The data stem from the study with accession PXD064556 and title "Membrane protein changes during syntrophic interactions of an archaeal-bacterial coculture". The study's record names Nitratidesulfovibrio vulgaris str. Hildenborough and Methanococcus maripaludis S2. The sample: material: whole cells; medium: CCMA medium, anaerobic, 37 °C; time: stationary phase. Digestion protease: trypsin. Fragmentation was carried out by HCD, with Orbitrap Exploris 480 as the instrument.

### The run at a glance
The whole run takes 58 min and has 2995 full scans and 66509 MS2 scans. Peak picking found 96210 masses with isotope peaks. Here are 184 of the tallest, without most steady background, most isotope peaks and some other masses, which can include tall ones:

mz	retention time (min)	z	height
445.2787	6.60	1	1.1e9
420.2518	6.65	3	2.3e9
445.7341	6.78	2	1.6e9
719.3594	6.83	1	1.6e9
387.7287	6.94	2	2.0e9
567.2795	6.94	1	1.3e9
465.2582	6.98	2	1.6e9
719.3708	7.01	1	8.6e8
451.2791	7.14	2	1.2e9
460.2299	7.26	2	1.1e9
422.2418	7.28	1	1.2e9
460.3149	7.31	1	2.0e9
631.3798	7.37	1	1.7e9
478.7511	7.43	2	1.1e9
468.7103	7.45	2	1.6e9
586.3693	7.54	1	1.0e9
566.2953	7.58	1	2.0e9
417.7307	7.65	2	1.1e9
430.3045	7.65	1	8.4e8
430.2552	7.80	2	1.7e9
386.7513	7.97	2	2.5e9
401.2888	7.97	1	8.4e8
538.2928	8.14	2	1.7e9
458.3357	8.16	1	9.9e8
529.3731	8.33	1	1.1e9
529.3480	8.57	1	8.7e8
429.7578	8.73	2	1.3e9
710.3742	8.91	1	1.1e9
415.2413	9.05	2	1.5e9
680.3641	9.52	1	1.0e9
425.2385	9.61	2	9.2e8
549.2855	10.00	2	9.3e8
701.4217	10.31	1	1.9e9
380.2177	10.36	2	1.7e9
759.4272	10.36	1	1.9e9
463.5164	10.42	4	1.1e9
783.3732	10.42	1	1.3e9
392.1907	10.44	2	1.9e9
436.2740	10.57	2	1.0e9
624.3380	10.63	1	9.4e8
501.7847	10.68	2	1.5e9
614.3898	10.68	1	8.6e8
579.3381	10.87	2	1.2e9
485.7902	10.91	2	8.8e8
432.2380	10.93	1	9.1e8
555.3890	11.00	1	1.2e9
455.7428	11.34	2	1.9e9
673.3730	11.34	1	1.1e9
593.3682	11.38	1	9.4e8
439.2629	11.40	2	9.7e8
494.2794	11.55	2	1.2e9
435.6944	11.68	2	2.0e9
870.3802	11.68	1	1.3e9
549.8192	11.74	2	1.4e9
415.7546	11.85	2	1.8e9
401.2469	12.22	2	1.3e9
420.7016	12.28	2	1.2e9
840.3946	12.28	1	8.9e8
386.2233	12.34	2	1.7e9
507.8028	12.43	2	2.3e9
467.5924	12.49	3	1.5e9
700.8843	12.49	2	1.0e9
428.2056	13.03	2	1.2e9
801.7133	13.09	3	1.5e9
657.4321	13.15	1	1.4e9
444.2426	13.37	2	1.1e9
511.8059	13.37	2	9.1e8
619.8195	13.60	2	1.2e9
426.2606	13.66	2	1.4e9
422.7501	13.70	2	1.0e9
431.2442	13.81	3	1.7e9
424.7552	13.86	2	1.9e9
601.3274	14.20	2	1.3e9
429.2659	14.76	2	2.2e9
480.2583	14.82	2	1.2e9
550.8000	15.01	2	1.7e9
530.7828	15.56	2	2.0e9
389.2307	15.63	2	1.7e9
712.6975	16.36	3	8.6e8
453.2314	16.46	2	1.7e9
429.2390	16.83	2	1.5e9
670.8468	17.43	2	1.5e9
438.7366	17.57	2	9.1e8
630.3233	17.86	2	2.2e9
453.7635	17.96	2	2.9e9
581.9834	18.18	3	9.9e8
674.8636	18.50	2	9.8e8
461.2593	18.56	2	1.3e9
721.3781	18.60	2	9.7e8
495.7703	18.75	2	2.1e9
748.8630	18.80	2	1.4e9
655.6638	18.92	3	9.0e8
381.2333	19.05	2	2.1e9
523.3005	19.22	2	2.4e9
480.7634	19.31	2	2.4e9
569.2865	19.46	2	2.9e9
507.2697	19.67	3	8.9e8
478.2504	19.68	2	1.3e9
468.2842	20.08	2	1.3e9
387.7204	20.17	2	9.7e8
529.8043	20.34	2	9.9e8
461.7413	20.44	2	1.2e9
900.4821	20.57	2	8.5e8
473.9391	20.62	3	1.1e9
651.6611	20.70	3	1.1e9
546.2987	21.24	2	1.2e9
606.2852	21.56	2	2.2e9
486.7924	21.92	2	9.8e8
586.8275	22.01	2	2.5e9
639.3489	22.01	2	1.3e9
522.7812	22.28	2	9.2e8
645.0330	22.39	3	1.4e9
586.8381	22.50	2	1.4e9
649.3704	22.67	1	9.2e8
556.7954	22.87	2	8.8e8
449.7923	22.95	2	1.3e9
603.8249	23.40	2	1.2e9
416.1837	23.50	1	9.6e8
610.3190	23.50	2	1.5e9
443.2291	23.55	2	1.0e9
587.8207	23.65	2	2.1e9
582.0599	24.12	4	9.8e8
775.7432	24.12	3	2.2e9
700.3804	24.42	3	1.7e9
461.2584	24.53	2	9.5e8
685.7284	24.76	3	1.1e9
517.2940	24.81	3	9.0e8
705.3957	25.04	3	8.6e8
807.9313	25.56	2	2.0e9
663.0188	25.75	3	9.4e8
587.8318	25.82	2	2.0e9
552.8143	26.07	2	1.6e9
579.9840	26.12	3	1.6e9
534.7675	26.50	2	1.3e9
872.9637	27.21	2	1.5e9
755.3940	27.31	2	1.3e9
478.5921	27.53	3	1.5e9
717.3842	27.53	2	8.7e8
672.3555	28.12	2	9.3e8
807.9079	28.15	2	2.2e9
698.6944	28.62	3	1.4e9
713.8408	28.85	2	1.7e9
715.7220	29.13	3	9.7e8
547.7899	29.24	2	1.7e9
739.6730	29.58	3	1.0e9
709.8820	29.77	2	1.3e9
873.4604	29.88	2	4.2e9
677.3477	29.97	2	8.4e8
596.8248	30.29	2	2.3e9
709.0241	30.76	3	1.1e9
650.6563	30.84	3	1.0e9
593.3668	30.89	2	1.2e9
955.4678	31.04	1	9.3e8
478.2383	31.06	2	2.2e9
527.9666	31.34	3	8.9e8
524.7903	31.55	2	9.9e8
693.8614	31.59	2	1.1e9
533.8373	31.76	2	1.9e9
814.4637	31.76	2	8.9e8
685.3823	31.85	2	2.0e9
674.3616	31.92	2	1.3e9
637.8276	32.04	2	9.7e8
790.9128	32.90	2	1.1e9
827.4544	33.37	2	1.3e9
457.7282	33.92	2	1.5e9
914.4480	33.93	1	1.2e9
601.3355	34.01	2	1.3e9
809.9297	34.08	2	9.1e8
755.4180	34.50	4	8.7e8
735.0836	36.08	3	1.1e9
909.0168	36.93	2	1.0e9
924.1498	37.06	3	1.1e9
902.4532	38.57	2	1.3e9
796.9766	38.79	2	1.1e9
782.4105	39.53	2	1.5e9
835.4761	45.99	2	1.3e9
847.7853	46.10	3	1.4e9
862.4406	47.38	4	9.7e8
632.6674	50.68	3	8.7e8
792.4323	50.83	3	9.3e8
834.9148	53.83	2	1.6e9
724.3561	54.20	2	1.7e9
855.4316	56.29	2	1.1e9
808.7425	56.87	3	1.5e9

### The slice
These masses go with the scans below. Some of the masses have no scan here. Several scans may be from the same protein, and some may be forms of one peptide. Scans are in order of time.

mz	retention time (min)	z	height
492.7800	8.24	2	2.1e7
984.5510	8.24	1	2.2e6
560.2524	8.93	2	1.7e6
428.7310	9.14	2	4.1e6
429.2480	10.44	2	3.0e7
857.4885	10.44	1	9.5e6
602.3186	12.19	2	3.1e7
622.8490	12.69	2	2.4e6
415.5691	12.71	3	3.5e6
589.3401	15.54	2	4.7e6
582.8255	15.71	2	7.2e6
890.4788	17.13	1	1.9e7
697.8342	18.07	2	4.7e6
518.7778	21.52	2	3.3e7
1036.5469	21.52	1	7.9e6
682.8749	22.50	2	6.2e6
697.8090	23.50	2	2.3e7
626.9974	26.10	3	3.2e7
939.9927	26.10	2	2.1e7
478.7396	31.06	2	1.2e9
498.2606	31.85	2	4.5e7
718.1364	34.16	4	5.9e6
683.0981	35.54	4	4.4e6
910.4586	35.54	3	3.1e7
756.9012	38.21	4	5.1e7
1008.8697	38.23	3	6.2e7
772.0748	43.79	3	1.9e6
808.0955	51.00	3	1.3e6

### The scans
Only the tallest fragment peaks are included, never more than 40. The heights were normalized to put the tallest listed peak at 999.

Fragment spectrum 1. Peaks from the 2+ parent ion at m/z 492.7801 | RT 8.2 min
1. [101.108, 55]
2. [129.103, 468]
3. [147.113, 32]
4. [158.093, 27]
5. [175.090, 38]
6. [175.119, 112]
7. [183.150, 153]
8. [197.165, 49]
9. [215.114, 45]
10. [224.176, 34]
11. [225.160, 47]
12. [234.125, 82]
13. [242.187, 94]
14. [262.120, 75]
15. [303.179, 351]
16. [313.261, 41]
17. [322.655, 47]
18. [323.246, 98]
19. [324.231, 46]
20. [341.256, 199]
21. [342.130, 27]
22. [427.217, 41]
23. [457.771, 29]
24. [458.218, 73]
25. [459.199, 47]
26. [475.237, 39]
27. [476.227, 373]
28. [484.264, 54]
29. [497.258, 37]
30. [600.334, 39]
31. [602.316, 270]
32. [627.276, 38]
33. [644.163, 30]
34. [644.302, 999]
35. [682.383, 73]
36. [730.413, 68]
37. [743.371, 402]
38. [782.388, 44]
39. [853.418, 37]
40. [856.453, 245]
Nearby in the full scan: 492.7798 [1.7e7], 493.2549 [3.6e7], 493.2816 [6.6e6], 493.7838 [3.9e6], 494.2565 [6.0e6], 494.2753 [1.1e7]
Peptide call: KLVPEDQR
Confidence: 99%
Assigned peaks: a1 = 101.11, y1-NH3 = 158.09, y1 = 175.12, b2-H2O = 224.18, b2-NH3 = 225.16, b2 = 242.19, y2 = 303.18, a3 = 313.26, y5 2+ = 322.66, b3-H2O = 323.25, b3-NH3 = 324.23, b3 = 341.26, int(PED) = 342.13, precursor-NH3 2+ = 484.26, y5-NH3 = 627.28, y5 = 644.30, b6 = 682.38, y6 = 743.37, y7 = 856.45

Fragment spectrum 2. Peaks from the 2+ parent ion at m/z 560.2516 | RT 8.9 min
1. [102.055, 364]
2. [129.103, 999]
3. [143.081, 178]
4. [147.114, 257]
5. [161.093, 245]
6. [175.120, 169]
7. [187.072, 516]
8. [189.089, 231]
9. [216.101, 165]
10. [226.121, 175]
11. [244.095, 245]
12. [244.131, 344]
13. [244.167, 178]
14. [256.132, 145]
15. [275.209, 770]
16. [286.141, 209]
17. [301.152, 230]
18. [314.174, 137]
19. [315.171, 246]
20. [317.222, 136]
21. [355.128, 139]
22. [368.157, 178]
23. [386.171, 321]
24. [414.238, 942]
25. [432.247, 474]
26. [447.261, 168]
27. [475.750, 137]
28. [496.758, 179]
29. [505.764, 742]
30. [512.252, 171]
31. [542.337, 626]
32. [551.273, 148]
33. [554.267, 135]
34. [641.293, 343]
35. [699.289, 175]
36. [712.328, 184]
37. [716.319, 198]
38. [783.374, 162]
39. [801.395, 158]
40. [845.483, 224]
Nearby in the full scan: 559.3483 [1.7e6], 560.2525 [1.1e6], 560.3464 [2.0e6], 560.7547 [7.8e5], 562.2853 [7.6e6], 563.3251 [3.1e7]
Peptide call: STGGTPASAANEG
Confidence: 60%
Assigned peaks: immonium E = 102.06, a2 = 161.09, y2-H2O = 187.07, b2 = 189.09, int(ASAA) = 301.15, b5-H2O = 386.17, b7-H2O = 554.27, b8-H2O = 641.29, y8-NH3 = 699.29, b9-H2O = 712.33, y8 = 716.32, b10-H2O = 783.37

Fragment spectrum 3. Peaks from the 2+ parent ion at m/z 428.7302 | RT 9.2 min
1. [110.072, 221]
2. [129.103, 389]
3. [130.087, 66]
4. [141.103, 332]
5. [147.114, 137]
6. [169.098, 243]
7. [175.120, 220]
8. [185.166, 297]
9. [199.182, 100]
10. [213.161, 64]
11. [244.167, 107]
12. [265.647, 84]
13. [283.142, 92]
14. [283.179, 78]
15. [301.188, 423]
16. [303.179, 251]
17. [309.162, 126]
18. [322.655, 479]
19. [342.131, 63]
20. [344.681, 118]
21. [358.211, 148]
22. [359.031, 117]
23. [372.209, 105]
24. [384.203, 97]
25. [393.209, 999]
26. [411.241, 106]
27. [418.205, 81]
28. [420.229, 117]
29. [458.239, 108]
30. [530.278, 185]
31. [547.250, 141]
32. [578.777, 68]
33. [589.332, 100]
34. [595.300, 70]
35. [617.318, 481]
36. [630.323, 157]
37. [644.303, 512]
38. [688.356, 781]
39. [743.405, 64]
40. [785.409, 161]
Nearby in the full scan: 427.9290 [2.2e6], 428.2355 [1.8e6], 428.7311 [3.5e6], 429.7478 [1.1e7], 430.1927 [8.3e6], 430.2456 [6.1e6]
Compared with scan 1, the neutral mass is about 128.10 Da lighter. Recurring here: scan 1's y1, y2, y5 and y5 2+. Moved by the same mass: that scan's b3 to 213.16 (b2 here).
Peptide call: LVPEDQR
Confidence: 90%
Assigned peaks: y1 = 175.12, a2 = 185.17, b2 = 213.16, y2 = 303.18, y5 2+ = 322.66, int(PED) = 342.13, y3 = 418.21, y4 = 547.25, y5 = 644.30

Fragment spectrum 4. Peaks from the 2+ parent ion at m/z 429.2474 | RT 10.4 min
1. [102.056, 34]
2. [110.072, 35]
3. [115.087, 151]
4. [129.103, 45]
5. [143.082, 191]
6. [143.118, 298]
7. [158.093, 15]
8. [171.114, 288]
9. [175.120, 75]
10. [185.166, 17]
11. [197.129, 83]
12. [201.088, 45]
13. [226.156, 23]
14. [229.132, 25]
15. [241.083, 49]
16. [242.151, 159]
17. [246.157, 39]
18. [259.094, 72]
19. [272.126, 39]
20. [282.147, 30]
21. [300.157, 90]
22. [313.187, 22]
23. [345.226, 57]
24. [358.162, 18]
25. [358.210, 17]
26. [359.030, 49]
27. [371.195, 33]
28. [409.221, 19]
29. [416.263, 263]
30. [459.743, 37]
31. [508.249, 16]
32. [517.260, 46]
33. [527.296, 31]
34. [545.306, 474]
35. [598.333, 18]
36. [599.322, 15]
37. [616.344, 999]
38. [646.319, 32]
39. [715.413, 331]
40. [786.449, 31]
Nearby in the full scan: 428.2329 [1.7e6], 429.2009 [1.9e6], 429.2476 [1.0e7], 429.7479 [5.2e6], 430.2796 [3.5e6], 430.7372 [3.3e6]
Peptide call: AAVAEAVAR
Confidence: 99%
Assigned peaks: immonium E = 102.06, a2 = 115.09, b2 = 143.08, int(AV-CO) = 143.12, y1-NH3 = 158.09, int(AV) = 171.11, y1 = 175.12, int(AE) = 201.09, y2-NH3 = 229.13, b3 = 242.15, y2 = 246.16, int(AEA) = 272.13, int(VAE-H2O) = 282.15, int(VAE) = 300.16, b4 = 313.19, y3 = 345.23, y7 2+ = 358.21, int(AVAE) = 371.20, y4 = 416.26, y5-H2O = 527.30, y5 = 545.31, y6-H2O = 598.33, y6-NH3 = 599.32, y6 = 616.34, y7 = 715.41, y8 = 786.45

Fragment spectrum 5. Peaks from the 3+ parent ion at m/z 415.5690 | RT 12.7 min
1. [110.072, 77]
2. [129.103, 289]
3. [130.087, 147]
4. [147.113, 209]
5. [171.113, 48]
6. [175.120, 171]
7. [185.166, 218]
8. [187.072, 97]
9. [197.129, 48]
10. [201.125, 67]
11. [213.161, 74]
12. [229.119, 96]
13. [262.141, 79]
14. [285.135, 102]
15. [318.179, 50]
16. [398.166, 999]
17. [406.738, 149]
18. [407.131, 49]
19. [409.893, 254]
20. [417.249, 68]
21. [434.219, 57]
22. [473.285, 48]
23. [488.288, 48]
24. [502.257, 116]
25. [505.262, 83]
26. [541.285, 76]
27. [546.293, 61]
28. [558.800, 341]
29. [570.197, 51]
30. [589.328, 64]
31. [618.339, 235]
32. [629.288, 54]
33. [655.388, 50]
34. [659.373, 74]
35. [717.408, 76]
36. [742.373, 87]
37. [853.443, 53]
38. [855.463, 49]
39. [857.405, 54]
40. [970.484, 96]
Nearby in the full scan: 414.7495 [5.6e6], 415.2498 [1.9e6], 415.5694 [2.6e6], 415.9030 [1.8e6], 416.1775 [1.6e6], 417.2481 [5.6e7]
Peptide call: KIDRDELLDK
Confidence: 90%
Assigned peaks: y1-H2O = 129.10, y1-NH3 = 130.09, y1 = 147.11, y2 = 262.14, precursor-NH3 3+ = 409.89, y8 2+ = 502.26, b9-NH3 2+ = 541.29, y9 2+ = 558.80, b7-NH3 = 853.44

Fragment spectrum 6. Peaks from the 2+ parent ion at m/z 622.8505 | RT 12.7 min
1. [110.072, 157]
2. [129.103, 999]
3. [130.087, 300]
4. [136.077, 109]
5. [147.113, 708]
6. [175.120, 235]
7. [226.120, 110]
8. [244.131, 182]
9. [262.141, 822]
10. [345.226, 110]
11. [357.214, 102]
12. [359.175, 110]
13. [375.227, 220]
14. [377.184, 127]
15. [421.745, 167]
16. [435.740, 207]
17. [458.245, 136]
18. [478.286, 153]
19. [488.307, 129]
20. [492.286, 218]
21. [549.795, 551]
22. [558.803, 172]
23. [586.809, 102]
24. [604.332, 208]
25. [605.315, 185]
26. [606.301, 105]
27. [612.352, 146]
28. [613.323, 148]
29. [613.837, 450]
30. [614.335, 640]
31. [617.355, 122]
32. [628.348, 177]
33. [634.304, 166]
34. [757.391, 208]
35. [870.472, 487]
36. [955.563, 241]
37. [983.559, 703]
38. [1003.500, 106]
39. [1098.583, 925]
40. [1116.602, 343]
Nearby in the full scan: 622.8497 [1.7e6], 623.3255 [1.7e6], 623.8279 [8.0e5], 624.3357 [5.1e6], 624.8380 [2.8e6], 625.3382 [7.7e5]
The same neutral mass as scan 5, in a different charge state and at about the same time. The peaks in common include scan 5's y1, y2 and y9 2+.
Peptide call: KIDRDELLDK
Confidence: 99%
Assigned peaks: y1-H2O = 129.10, y1-NH3 = 130.09, y1 = 147.11, y2-H2O = 244.13, y2 = 262.14, b3 = 357.21, y3 = 375.23, b7 2+ = 435.74, y4 = 488.31, b8 2+ = 492.29, b9 2+ = 549.80, y9 2+ = 558.80, precursor-H2O 2+ = 613.84, precursor-NH3 2+ = 614.34, y5 = 617.36, b5 = 628.35, b6 = 757.39, b7 = 870.47, a8 = 955.56, b8 = 983.56, y8 = 1003.50, b9 = 1098.58, y9 = 1116.60

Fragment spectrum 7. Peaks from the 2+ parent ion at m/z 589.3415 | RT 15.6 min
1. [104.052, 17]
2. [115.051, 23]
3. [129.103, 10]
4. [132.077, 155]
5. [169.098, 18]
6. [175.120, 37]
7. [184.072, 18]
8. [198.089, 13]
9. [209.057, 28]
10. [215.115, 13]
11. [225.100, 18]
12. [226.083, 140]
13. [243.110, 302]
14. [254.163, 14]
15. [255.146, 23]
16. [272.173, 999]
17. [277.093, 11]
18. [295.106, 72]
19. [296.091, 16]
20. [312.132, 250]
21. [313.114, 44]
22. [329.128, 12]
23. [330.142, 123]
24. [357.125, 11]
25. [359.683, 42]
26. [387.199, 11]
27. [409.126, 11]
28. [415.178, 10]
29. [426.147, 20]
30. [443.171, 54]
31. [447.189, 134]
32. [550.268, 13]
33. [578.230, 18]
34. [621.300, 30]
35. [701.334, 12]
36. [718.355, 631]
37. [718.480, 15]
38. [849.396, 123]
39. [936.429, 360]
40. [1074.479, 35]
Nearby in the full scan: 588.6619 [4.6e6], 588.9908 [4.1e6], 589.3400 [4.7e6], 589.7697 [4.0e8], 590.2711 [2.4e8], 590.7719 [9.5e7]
Peptide call: unassigned
Several fragments fit a peptide of similar m/z: NQSMPAYDPR (2+, m/z 589.77): y1 = 175.12, b2 = 243.11, y2 = 272.17, b3 = 330.14, y3 = 387.20, y5 = 621.30, y6 = 718.36, y7 = 849.40, y8 = 936.43

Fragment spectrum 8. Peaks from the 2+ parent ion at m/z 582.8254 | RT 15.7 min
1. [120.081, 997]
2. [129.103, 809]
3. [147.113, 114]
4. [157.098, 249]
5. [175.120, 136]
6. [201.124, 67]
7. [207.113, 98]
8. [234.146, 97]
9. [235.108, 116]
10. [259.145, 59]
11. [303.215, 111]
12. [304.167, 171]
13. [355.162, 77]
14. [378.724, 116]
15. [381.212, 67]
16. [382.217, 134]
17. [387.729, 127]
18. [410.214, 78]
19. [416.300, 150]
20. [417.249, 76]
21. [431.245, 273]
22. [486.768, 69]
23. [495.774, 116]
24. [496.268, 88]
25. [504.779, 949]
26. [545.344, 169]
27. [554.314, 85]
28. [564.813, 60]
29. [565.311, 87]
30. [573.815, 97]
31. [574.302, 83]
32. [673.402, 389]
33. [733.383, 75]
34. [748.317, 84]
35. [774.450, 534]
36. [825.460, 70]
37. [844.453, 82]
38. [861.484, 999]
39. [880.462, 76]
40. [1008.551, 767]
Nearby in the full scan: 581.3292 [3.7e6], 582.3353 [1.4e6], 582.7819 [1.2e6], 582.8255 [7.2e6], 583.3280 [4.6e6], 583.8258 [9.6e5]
Peptide call: GVFSTQEIRK
Confidence: 99%
Assigned peaks: immonium F = 120.08, a2 = 129.10, y1 = 147.11, b2 = 157.10, int(FS-CO) = 207.11, int(FS) = 235.11, y2 = 303.22, b3 = 304.17, y6-H2O 2+ = 378.72, y6 2+ = 387.73, y3 = 416.30, y7 2+ = 431.25, y8-H2O 2+ = 495.77, y8-NH3 2+ = 496.27, y8 2+ = 504.78, y4 = 545.34, y9 2+ = 554.31, precursor-H2O 2+ = 573.82, y5 = 673.40, y6 = 774.45, y7-NH3 = 844.45, y7 = 861.48, y8 = 1008.55

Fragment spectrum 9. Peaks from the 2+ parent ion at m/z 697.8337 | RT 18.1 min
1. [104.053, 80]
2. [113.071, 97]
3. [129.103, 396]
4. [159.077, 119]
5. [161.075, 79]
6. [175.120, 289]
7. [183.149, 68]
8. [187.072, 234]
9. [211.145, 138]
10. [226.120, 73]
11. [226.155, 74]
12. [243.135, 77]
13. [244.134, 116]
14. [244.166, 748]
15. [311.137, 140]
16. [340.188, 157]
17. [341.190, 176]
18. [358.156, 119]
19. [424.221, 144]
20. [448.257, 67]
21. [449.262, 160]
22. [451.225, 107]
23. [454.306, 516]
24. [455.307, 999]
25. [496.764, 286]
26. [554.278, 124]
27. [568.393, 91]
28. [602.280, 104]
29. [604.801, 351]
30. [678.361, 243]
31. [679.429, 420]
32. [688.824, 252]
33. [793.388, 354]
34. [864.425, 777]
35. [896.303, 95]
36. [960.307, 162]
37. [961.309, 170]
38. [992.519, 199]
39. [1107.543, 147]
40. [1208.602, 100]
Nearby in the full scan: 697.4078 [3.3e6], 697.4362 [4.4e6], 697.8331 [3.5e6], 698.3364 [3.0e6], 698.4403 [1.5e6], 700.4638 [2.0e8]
Peptide call: GETDKADNIFER
Confidence: 99%
Assigned peaks: a2 = 159.08, y1 = 175.12, b2 = 187.07, y8 2+ = 496.76, y9 2+ = 554.28, b6 = 602.28, y10 2+ = 604.80, y5 = 678.36, precursor-H2O 2+ = 688.82, y6 = 793.39, y7 = 864.43, y8 = 992.52, y9 = 1107.54, y10 = 1208.60

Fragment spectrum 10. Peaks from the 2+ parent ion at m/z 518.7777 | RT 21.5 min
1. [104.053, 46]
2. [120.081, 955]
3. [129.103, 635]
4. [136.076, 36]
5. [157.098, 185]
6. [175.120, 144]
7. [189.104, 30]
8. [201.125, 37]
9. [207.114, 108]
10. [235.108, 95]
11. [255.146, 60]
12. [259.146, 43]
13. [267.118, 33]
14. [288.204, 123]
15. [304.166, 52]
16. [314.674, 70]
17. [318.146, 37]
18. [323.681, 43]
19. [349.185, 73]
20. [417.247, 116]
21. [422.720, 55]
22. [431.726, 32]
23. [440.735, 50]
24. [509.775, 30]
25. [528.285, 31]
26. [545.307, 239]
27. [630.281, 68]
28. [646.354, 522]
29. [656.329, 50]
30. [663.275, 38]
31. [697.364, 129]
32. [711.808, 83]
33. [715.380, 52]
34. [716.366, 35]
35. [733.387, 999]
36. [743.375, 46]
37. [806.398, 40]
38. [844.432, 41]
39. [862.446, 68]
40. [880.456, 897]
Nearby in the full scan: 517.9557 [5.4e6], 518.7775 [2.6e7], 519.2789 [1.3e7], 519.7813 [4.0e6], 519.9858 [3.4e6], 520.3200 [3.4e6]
Relative to scan 8, the neutral mass is about 128.10 Da lighter. The peaks in common include that scan's b2 and b3. Moved by the same mass: scan 8's y2 to 175.12 (y1 here), y3 to 288.20 (y2 here), y4 to 417.25 (y3 here), y5 to 545.31 (y4 here), y6 to 646.35 (y5 here).
Peptide call: GVFSTQEIR
Confidence: 99%
Assigned peaks: immonium F = 120.08, a2 = 129.10, b2 = 157.10, y1 = 175.12, int(FS-CO) = 207.11, int(FS) = 235.11, y2 = 288.20, b3 = 304.17, y5-H2O 2+ = 314.67, y5 2+ = 323.68, y3 = 417.25, y7-H2O 2+ = 431.73, y7 2+ = 440.74, precursor-H2O 2+ = 509.78, y4-NH3 = 528.29, y4 = 545.31, y5 = 646.35, y6-H2O = 715.38, y6-NH3 = 716.37, y6 = 733.39, y7 = 880.46

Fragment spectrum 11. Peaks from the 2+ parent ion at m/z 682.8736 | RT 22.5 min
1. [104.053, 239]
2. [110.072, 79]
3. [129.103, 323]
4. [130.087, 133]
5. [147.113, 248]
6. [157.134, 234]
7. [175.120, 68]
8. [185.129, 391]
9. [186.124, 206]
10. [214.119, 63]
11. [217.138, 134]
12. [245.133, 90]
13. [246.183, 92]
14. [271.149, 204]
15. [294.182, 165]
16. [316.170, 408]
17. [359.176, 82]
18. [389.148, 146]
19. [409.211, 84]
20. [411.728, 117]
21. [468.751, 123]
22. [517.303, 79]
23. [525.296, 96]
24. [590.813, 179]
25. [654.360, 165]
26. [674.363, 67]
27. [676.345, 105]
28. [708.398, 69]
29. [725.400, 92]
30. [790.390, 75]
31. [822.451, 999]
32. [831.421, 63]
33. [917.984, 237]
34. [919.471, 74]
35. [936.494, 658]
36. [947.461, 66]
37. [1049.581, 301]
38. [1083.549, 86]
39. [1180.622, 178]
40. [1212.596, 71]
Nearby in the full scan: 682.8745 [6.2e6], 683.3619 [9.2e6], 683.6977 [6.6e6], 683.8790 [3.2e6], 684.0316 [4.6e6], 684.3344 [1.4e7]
Peptide call: ALMINPAHEAGLK
Confidence: 99%
Assigned peaks: immonium M = 104.05, immonium H = 110.07, y1-H2O = 129.10, y1-NH3 = 130.09, y1 = 147.11, a2 = 157.13, b2 = 185.13, int(LM-CO) = 217.14, int(LM) = 245.13, b3 = 316.17, int(MIN) = 359.18, y8 2+ = 411.73, y9 2+ = 468.75, y5 = 517.30, y10 2+ = 525.30, y11 2+ = 590.81, y6 = 654.36, precursor-NH3 2+ = 674.36, y7 = 725.40, y8 = 822.45, b8-NH3 = 831.42, y9-NH3 = 919.47, y9 = 936.49, y10 = 1049.58, y11 = 1180.62

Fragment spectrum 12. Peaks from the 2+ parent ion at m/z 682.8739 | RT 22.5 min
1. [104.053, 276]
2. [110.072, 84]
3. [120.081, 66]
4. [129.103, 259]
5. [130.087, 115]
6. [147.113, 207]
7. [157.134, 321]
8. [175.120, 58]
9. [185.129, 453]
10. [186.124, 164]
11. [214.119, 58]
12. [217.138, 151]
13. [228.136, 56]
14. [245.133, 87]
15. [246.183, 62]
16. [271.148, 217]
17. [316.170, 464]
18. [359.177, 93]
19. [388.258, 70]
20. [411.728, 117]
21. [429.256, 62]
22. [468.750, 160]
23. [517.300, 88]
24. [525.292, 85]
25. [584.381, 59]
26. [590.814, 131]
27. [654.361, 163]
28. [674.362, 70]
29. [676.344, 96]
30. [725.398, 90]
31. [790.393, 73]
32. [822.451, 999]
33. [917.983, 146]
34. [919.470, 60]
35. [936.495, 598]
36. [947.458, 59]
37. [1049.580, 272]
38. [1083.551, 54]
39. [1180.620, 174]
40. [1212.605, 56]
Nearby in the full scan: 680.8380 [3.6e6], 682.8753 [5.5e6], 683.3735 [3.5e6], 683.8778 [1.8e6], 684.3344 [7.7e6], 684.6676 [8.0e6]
The same precursor as scan 11 and at about the same time. The peaks in common include scan 11's y8, y8 2+, y9, y9 2+, y10, y10 2+, y11 and y11 2+.
Peptide call: ALMINPAHEAGLK
Confidence: 99%
Assigned peaks: immonium M = 104.05, immonium H = 110.07, y1-H2O = 129.10, y1-NH3 = 130.09, y1 = 147.11, a2 = 157.13, b2 = 185.13, int(LM-CO) = 217.14, int(IN) = 228.14, int(LM) = 245.13, b3 = 316.17, int(MIN) = 359.18, y4 = 388.26, y8 2+ = 411.73, b4 = 429.26, y9 2+ = 468.75, y5 = 517.30, y10 2+ = 525.29, y11 2+ = 590.81, y6 = 654.36, precursor-NH3 2+ = 674.36, y7 = 725.40, y8 = 822.45, y9-NH3 = 919.47, y9 = 936.50, y10 = 1049.58, y11 = 1180.62

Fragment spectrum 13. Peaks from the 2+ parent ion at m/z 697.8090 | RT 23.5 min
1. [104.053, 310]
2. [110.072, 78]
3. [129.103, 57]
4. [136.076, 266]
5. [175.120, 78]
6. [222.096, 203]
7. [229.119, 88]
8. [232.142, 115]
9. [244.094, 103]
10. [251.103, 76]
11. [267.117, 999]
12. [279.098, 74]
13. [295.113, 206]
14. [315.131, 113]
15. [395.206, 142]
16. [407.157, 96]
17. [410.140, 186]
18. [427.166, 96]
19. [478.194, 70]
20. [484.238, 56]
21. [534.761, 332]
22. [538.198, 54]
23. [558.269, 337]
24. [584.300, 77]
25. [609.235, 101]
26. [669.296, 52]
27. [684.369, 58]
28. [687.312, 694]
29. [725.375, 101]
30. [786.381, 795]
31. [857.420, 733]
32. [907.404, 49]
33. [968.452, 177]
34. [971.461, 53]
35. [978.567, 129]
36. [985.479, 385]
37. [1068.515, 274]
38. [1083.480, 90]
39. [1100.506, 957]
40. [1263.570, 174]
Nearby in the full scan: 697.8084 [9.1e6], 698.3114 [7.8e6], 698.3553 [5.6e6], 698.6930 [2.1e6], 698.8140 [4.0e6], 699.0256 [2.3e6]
Peptide call: MYDQAVEYYGR
Confidence: 99%
Assigned peaks: immonium M = 104.05, immonium Y = 136.08, y1 = 175.12, int(VE) = 229.12, y2 = 232.14, int(DQ) = 244.09, int(YD-CO) = 251.10, a2 = 267.12, int(YD) = 279.10, b2 = 295.11, int(DQA) = 315.13, y3 = 395.21, int(YDQ) = 407.16, b3 = 410.14, int(YDQA) = 478.19, y8-H2O 2+ = 484.24, b4 = 538.20, y4 = 558.27, b5 = 609.24, y5-H2O = 669.30, y5 = 687.31, y6 = 786.38, y7 = 857.42, y8-NH3 = 968.45, y8 = 985.48, y9-NH3 = 1083.48, y9 = 1100.51, y10 = 1263.57

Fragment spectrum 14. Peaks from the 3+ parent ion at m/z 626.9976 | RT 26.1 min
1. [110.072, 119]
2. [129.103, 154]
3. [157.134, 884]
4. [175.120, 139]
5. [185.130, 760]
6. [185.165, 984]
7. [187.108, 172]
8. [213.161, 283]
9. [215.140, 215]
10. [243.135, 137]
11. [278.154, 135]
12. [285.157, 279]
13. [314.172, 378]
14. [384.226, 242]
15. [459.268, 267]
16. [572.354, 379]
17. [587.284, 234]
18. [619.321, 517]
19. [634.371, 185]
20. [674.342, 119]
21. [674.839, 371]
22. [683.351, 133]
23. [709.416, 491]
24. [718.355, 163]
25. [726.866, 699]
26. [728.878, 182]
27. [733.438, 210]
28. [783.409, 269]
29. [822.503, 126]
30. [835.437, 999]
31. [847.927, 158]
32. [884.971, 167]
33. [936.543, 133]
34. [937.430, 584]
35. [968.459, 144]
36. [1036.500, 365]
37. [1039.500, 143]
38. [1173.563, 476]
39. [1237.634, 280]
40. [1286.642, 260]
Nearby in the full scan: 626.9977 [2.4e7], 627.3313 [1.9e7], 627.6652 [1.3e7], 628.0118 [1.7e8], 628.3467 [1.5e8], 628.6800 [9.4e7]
Peptide call: ALELSQGDENLHLNVAR
Confidence: 99%
Assigned peaks: immonium H = 110.07, a2 = 157.13, y1 = 175.12, b2 = 185.13, int(LE-CO) = 215.14, int(LE) = 243.14, int(NVA) = 285.16, b3 = 314.17, y4 = 459.27, y5 = 572.35, y11 2+ = 619.32, y12-H2O 2+ = 674.34, y12-NH3 2+ = 674.84, y12 2+ = 683.35, y6 = 709.42, y13-NH3 2+ = 718.36, y13 2+ = 726.87, y14 2+ = 783.41, y7 = 822.50, y15 2+ = 847.93, y8 = 936.54, y11 = 1237.63

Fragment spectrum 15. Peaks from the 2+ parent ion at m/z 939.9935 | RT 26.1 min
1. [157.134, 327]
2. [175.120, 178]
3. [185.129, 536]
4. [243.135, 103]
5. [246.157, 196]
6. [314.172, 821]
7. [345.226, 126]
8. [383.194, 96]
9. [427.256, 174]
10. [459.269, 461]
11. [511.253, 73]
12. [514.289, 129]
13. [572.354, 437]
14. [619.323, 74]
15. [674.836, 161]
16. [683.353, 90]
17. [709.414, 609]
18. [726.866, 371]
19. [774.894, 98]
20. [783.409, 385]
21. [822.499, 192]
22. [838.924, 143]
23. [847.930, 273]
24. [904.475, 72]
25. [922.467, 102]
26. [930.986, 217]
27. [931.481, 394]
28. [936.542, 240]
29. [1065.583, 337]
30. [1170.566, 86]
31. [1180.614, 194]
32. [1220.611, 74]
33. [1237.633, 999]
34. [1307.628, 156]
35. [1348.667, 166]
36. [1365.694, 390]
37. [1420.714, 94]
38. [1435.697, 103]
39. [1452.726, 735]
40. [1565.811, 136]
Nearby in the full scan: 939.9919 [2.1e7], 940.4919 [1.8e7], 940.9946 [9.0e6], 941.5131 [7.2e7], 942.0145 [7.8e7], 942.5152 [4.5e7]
Same neutral mass as scan 14, at another charge and at about the same time. Recurring here: scan 14's y7, y8, y11, y11 2+, y12 2+, y13 2+, y14 2+ and y15 2+.
Peptide call: ALELSQGDENLHLNVAR
Confidence: 99%
Assigned peaks: a2 = 157.13, y1 = 175.12, b2 = 185.13, int(LE) = 243.14, y2 = 246.16, b3 = 314.17, y3 = 345.23, b4 = 427.26, y4 = 459.27, b5 = 514.29, y5 = 572.35, y11 2+ = 619.32, y12-NH3 2+ = 674.84, y12 2+ = 683.35, y6 = 709.41, y13 2+ = 726.87, y14-NH3 2+ = 774.89, y14 2+ = 783.41, y7 = 822.50, y15-H2O 2+ = 838.92, y15 2+ = 847.93, y16 2+ = 904.48, precursor-H2O 2+ = 930.99, precursor-NH3 2+ = 931.48, y8 = 936.54, y9 = 1065.58, b11 = 1170.57, y10 = 1180.61, y11-NH3 = 1220.61, y11 = 1237.63, b12 = 1307.63, y12-NH3 = 1348.67, y12 = 1365.69, b13 = 1420.71, y13-NH3 = 1435.70, y13 = 1452.73, y14 = 1565.81

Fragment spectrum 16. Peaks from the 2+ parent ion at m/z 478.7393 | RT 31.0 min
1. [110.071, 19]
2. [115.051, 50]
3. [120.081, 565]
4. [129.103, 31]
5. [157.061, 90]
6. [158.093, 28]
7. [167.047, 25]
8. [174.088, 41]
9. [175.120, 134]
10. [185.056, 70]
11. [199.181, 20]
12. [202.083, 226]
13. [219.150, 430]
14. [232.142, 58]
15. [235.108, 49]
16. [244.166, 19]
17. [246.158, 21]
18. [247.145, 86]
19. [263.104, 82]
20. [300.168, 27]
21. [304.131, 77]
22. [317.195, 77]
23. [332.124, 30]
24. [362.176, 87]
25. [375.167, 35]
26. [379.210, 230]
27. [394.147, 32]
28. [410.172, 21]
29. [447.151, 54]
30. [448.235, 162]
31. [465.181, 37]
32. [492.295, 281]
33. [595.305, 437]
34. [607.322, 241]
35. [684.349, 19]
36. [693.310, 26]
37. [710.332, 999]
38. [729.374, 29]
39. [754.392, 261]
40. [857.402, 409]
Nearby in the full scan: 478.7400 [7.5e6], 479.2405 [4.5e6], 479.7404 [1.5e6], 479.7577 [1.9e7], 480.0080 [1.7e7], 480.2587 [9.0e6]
Peptide call: VFDFMAAR
Confidence: 99%
Assigned peaks: immonium F = 120.08, y1-NH3 = 158.09, y1 = 175.12, a2 = 219.15, int(FD-CO) = 235.11, y2 = 246.16, b2 = 247.15, int(FD) = 263.10, y3-NH3 = 300.17, y3 = 317.20, b3 = 362.18, int(DFM) = 394.15, int(FDF) = 410.17, y4 = 448.24, int(DFMA) = 465.18, y5 = 595.31, b6-H2O = 693.31, y6 = 710.33, y7 = 857.40
Probable co-eluting peptide: SNFDIFGR (2+, m/z 478.24): b2 = 202.08, y2 = 232.14, y3 = 379.21, y4 = 492.30, y5 = 607.32, y6 = 754.39

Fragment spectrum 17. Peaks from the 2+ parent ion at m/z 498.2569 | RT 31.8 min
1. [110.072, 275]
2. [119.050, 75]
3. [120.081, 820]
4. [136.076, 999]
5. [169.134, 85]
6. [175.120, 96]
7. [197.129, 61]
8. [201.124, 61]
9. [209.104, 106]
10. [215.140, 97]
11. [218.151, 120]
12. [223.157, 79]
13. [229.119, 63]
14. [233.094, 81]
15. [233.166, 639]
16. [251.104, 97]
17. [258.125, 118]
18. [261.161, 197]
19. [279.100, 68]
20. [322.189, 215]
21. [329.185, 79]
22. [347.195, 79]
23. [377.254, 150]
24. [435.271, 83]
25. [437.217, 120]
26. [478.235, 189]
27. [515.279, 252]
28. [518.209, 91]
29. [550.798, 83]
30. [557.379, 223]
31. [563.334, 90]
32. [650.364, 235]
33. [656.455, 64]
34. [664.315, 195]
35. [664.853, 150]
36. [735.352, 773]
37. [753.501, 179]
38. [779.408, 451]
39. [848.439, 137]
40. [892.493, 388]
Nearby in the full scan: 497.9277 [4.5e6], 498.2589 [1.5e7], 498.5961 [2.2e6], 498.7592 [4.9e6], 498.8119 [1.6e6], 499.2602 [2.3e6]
Peptide call: FLAWMEAK
Confidence: 99%
Assigned peaks: immonium F = 120.08, y2-NH3 = 201.12, y2 = 218.15, a2 = 233.17, b2 = 261.16, y3-H2O = 329.19, y3 = 347.20, y4 = 478.24, int(AWME) = 518.21, y5 = 664.32, y6 = 735.35, y7 = 848.44
Probable co-eluting peptide: YDLAHIESGAIFR (3+, m/z 497.93): y1 = 175.12, b2 = 279.10, y2 = 322.19, y3 = 435.27, y5 = 563.33, y6 = 650.36, y7 = 779.41, y8 = 892.49

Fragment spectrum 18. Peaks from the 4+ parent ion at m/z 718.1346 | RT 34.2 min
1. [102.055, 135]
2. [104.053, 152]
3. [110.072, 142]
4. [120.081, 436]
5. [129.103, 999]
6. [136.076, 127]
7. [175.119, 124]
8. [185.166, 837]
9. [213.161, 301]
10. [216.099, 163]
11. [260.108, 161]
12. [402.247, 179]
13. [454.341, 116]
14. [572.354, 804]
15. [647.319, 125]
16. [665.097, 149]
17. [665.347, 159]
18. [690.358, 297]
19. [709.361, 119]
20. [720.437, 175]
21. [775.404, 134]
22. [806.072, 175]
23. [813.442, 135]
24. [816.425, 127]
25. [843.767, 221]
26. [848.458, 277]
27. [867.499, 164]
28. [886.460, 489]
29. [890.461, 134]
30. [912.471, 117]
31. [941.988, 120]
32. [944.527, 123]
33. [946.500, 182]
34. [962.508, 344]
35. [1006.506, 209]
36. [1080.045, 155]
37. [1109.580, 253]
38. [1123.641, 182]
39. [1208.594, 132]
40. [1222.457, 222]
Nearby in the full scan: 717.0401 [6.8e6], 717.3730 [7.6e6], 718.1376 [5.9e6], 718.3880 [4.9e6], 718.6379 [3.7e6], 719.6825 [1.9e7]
Peptide call: LVKLDAAFEEEHKHLFNEFGINLR
Confidence: 99%
Assigned peaks: immonium E = 102.06, immonium H = 110.07, immonium F = 120.08, y1 = 175.12, a2 = 185.17, b2 = 213.16, y3 = 402.25, b4 = 454.34, y5 = 572.35, y22 4+ = 665.10, y22 4+ M+1 = 665.35, y20 3+ = 806.07, y21 3+ = 843.77, y7 = 848.46, y22 3+ = 886.46, y15 2+ = 941.99, y8 = 962.51, y16 2+ = 1006.51, y17 2+ = 1080.05, y9 = 1109.58, y20 2+ = 1208.59

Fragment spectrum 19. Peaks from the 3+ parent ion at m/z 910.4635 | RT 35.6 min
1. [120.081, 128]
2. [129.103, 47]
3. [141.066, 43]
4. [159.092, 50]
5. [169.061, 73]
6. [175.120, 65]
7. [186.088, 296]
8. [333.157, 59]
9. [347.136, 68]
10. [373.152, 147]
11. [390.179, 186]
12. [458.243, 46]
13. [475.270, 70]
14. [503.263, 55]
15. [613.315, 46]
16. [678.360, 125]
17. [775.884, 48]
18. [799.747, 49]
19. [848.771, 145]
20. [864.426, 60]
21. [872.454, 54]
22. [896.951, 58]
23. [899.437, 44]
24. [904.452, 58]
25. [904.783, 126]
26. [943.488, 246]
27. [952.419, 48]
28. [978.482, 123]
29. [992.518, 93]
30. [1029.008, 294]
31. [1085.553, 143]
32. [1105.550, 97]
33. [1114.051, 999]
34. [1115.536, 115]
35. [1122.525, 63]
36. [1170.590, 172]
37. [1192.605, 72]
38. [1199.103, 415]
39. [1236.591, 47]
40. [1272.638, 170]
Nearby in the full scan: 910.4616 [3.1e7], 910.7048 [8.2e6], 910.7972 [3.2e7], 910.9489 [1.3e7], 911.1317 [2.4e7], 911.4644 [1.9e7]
Relative to scan 9, this peptide measures about 1334.72 Da heavier. The peaks in common include that scan's y1, y5, y7 and y8.
Peptide call: ANFGIGLTYLERGETDKADNIFER
Confidence: 99%
Assigned peaks: immonium F = 120.08, b2-NH3 = 169.06, y1 = 175.12, b2 = 186.09, b3 = 333.16, b4-NH3 = 373.15, b4 = 390.18, a5 = 475.27, b5 = 503.26, y5 = 678.36, y13 2+ = 775.88, y21 3+ = 799.75, y22 3+ = 848.77, y7 = 864.43, y15 2+ = 896.95, precursor-H2O 3+ = 904.45, precursor-NH3 3+ = 904.78, y16 2+ = 978.48, y8 = 992.52, y17 2+ = 1029.01, y18 2+ = 1085.55, y19-NH3 2+ = 1105.55, y19 2+ = 1114.05, y20 2+ = 1170.59, y21 2+ = 1199.10, y22 2+ = 1272.64

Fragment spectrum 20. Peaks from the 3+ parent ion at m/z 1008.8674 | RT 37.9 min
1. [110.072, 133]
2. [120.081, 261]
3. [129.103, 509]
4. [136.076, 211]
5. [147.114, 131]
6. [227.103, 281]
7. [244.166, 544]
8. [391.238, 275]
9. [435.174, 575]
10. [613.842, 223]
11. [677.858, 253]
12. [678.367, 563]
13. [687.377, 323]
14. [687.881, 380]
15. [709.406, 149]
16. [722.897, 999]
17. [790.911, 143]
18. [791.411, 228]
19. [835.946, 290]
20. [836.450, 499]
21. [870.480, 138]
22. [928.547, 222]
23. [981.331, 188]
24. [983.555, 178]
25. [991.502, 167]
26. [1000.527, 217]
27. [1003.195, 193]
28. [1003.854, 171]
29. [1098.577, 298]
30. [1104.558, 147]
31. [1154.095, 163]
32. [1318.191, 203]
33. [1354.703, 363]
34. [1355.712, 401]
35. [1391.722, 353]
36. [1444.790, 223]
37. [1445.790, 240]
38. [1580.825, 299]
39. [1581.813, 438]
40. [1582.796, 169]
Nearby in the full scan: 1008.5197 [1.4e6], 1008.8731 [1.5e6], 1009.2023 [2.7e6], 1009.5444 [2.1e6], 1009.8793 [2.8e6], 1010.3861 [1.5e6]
Against scan 6, the neutral mass is about 1779.89 Da heavier. Recurring here: scan 6's b7, b8, b9 and y1.
Peptide call: KIDRDELLDKFAPEPEFYVQTVFPK
Confidence: 90%
Assigned peaks: immonium F = 120.08, y1-H2O = 129.10, immonium Y = 136.08, y1 = 147.11, int(PE) = 227.10, y2 = 244.17, y3 = 391.24, b10 2+ = 613.84, y11 2+ = 677.86, b11-H2O 2+ = 678.37, b11 2+ = 687.38, b11 2+ M+1 = 687.88, b12 2+ = 722.90, y13 2+ = 790.91, y13 2+ M+1 = 791.41, b14 2+ = 835.95, b14 2+ M+1 = 836.45, b7 = 870.48, b8 = 983.56, precursor-NH3 3+ = 1003.20, b9 = 1098.58, y11 = 1354.70, y11 M+1 = 1355.71, b12 = 1444.79, b12 M+1 = 1445.79, y13 = 1580.83

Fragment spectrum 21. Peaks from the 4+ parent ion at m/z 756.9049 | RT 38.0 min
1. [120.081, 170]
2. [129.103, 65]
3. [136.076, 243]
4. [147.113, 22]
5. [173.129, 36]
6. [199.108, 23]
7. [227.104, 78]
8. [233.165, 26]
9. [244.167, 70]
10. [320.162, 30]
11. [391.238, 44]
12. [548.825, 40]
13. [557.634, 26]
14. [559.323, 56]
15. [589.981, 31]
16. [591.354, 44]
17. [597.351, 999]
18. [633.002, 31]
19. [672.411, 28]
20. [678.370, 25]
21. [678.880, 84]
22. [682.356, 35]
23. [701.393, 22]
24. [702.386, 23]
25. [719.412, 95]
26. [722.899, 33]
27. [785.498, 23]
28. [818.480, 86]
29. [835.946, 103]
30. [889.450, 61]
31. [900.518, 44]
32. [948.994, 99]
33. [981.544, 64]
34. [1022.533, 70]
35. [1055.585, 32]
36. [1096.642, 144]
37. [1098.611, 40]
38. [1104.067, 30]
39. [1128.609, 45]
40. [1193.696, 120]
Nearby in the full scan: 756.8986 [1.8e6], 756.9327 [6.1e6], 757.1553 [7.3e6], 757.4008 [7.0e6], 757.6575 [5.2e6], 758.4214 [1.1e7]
Same neutral mass as scan 20, at another charge and at about the same time. Shared peaks include scan 20's b12 2+, b14 2+, y1, y2 and y3.
Peptide call: KIDRDELLDKFAPEPEFYVQTVFPK
Confidence: 90%
Assigned peaks: immonium F = 120.08, y1-H2O = 129.10, immonium Y = 136.08, y1 = 147.11, int(PE-CO) = 199.11, int(PE) = 227.10, y2 = 244.17, y3 = 391.24, b14 3+ = 557.63, b15 3+ = 589.98, y5 = 591.35, b16 3+ = 633.00, b11-H2O 2+ = 678.37, y6-H2O = 701.39, y6-NH3 = 702.39, y6 = 719.41, b12 2+ = 722.90, y7 = 818.48, b14 2+ = 835.95, b16 2+ = 948.99, y8 = 981.54, b17 2+ = 1022.53, b18 2+ = 1104.07, y9 = 1128.61
Probable co-eluting peptide: GVYPPVDILPSLSR (2+, m/z 756.93): b3 = 320.16, y5 = 559.32, y6 = 672.41, y7 = 785.50, y8 = 900.52, y10 = 1096.64, y11 = 1193.70

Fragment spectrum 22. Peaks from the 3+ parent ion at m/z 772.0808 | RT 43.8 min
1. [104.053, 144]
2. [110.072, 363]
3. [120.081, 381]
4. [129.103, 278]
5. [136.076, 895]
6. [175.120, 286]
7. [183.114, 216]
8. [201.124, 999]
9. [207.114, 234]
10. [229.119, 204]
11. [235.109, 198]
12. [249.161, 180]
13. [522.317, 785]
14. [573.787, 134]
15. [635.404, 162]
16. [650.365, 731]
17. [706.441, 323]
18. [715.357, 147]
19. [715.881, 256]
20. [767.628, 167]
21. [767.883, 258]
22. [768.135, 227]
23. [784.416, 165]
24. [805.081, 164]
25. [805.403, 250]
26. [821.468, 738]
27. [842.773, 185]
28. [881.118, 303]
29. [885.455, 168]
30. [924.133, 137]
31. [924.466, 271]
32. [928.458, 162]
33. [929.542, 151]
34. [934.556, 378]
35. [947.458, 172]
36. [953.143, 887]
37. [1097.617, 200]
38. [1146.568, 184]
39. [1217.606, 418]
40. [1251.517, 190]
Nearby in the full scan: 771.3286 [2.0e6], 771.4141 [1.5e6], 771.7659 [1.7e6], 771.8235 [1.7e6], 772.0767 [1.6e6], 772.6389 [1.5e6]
Peptide call: ISAAHLGYDFAAYLDALPLHR
Confidence: 90%
Assigned peaks: immonium H = 110.07, immonium F = 120.08, immonium Y = 136.08, y1 = 175.12, b2-H2O = 183.11, b2 = 201.12, int(AY-CO) = 207.11, int(LD) = 229.12, int(AY) = 235.11, y4 = 522.32, b11 2+ = 573.79, y5 = 635.40, b7 = 650.37, y6 = 706.44, y7 = 821.47, b9 = 928.46, y8 = 934.56, y9 = 1097.62, b11 = 1146.57, b12 = 1217.61

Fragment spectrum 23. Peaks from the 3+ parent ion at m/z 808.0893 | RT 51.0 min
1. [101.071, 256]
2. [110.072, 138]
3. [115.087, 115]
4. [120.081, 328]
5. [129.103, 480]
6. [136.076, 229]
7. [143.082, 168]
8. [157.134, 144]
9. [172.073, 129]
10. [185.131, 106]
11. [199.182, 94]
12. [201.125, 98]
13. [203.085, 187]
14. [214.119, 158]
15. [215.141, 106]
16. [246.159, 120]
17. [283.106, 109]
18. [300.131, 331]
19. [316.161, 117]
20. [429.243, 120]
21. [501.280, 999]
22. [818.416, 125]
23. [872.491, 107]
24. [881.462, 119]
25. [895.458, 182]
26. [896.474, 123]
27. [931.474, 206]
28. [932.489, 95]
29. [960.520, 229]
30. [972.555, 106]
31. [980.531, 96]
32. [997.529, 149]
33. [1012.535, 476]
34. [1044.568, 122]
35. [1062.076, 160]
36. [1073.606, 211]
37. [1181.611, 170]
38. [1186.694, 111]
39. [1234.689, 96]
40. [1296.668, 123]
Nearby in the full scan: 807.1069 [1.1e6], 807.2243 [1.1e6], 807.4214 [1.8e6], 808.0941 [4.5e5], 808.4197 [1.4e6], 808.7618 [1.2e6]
Peptide call: GNQVTSAEILIDHLLAMDPGTAR
Confidence: 90%
Assigned peaks: immonium Q = 101.07, immonium H = 110.07, int(LA-CO) = 157.13, b2 = 172.07, int(LA) = 185.13, int(VT) = 201.13, int(AM) = 203.09, y2 = 246.16, b3-NH3 = 283.11, b3 = 300.13, y5 = 501.28, b17-NH3 2+ = 895.46, y9 = 931.47, y19 2+ = 1012.54, y10 = 1044.57, y20 2+ = 1062.08, y11 = 1181.61, y12 = 1296.67

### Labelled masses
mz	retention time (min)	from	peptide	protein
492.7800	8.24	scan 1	KLVPEDQR	TPR domain protein (Q72DM7)
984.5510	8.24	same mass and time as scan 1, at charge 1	KLVPEDQR	TPR domain protein (Q72DM7)
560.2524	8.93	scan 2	STGGTPASAANEG (uncertain)	TPR domain protein (Q72DM7), if the peptide is right
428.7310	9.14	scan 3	LVPEDQR	TPR domain protein (Q72DM7)
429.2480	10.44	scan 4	AAVAEAVAR	TPR domain protein (Q72DM7)
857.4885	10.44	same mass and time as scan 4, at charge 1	AAVAEAVAR	TPR domain protein (Q72DM7)
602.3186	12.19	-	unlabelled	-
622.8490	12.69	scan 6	KIDRDELLDK	TPR domain protein (Q72DM7)
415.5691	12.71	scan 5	KIDRDELLDK	TPR domain protein (Q72DM7)
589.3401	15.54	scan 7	unlabelled	-
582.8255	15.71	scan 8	GVFSTQEIRK	TPR domain protein (Q72DM7)
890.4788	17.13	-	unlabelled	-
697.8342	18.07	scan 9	GETDKADNIFER	TPR domain protein (Q72DM7)
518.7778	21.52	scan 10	GVFSTQEIR	TPR domain protein (Q72DM7)
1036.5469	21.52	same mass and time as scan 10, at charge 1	GVFSTQEIR	TPR domain protein (Q72DM7)
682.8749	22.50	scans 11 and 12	ALMINPAHEAGLK	TPR domain protein (Q72DM7)
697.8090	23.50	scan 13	MYDQAVEYYGR	TPR domain protein (Q72DM7)
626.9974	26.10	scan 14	ALELSQGDENLHLNVAR	TPR domain protein (Q72DM7)
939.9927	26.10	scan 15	ALELSQGDENLHLNVAR	TPR domain protein (Q72DM7)
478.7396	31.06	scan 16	VFDFMAAR	Conserved domain protein (Q726V5)
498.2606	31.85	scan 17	FLAWMEAK	TPR domain protein (Q72DM7)
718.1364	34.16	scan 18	LVKLDAAFEEEHKHLFNEFGINLR	TPR domain protein (Q72DM7)
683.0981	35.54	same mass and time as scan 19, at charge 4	ANFGIGLTYLERGETDKADNIFER	TPR domain protein (Q72DM7)
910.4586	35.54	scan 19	ANFGIGLTYLERGETDKADNIFER	TPR domain protein (Q72DM7)
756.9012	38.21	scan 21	KIDRDELLDKFAPEPEFYVQTVFPK	TPR domain protein (Q72DM7)
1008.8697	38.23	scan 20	KIDRDELLDKFAPEPEFYVQTVFPK	TPR domain protein (Q72DM7)
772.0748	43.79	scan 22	ISAAHLGYDFAAYLDALPLHR	Conserved domain protein (Q726V5)
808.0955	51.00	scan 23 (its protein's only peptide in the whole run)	GNQVTSAEILIDHLLAMDPGTAR	flhA (rests on one peptide)

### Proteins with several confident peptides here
- Scans 1, 3, 4, 5, 6, 8, 9, 10, 11, 12, 13, 14, 15, 17, 18, 19, 20 and 21: 14 peptides of TPR domain protein (DVU_0902, Q72DM7, Nitratidesulfovibrio vulgaris). These scans cover residues 21-30, 73-97, 137-184, 188-215 and 233-270 of its 285 residues. Scan 2 may belong here too.
- Scans 16 and 22: 2 peptides of Conserved domain protein (DVU_3001, Q726V5, Nitratidesulfovibrio vulgaris). These scans cover residues 67-74 and 175-195 of its 265 residues.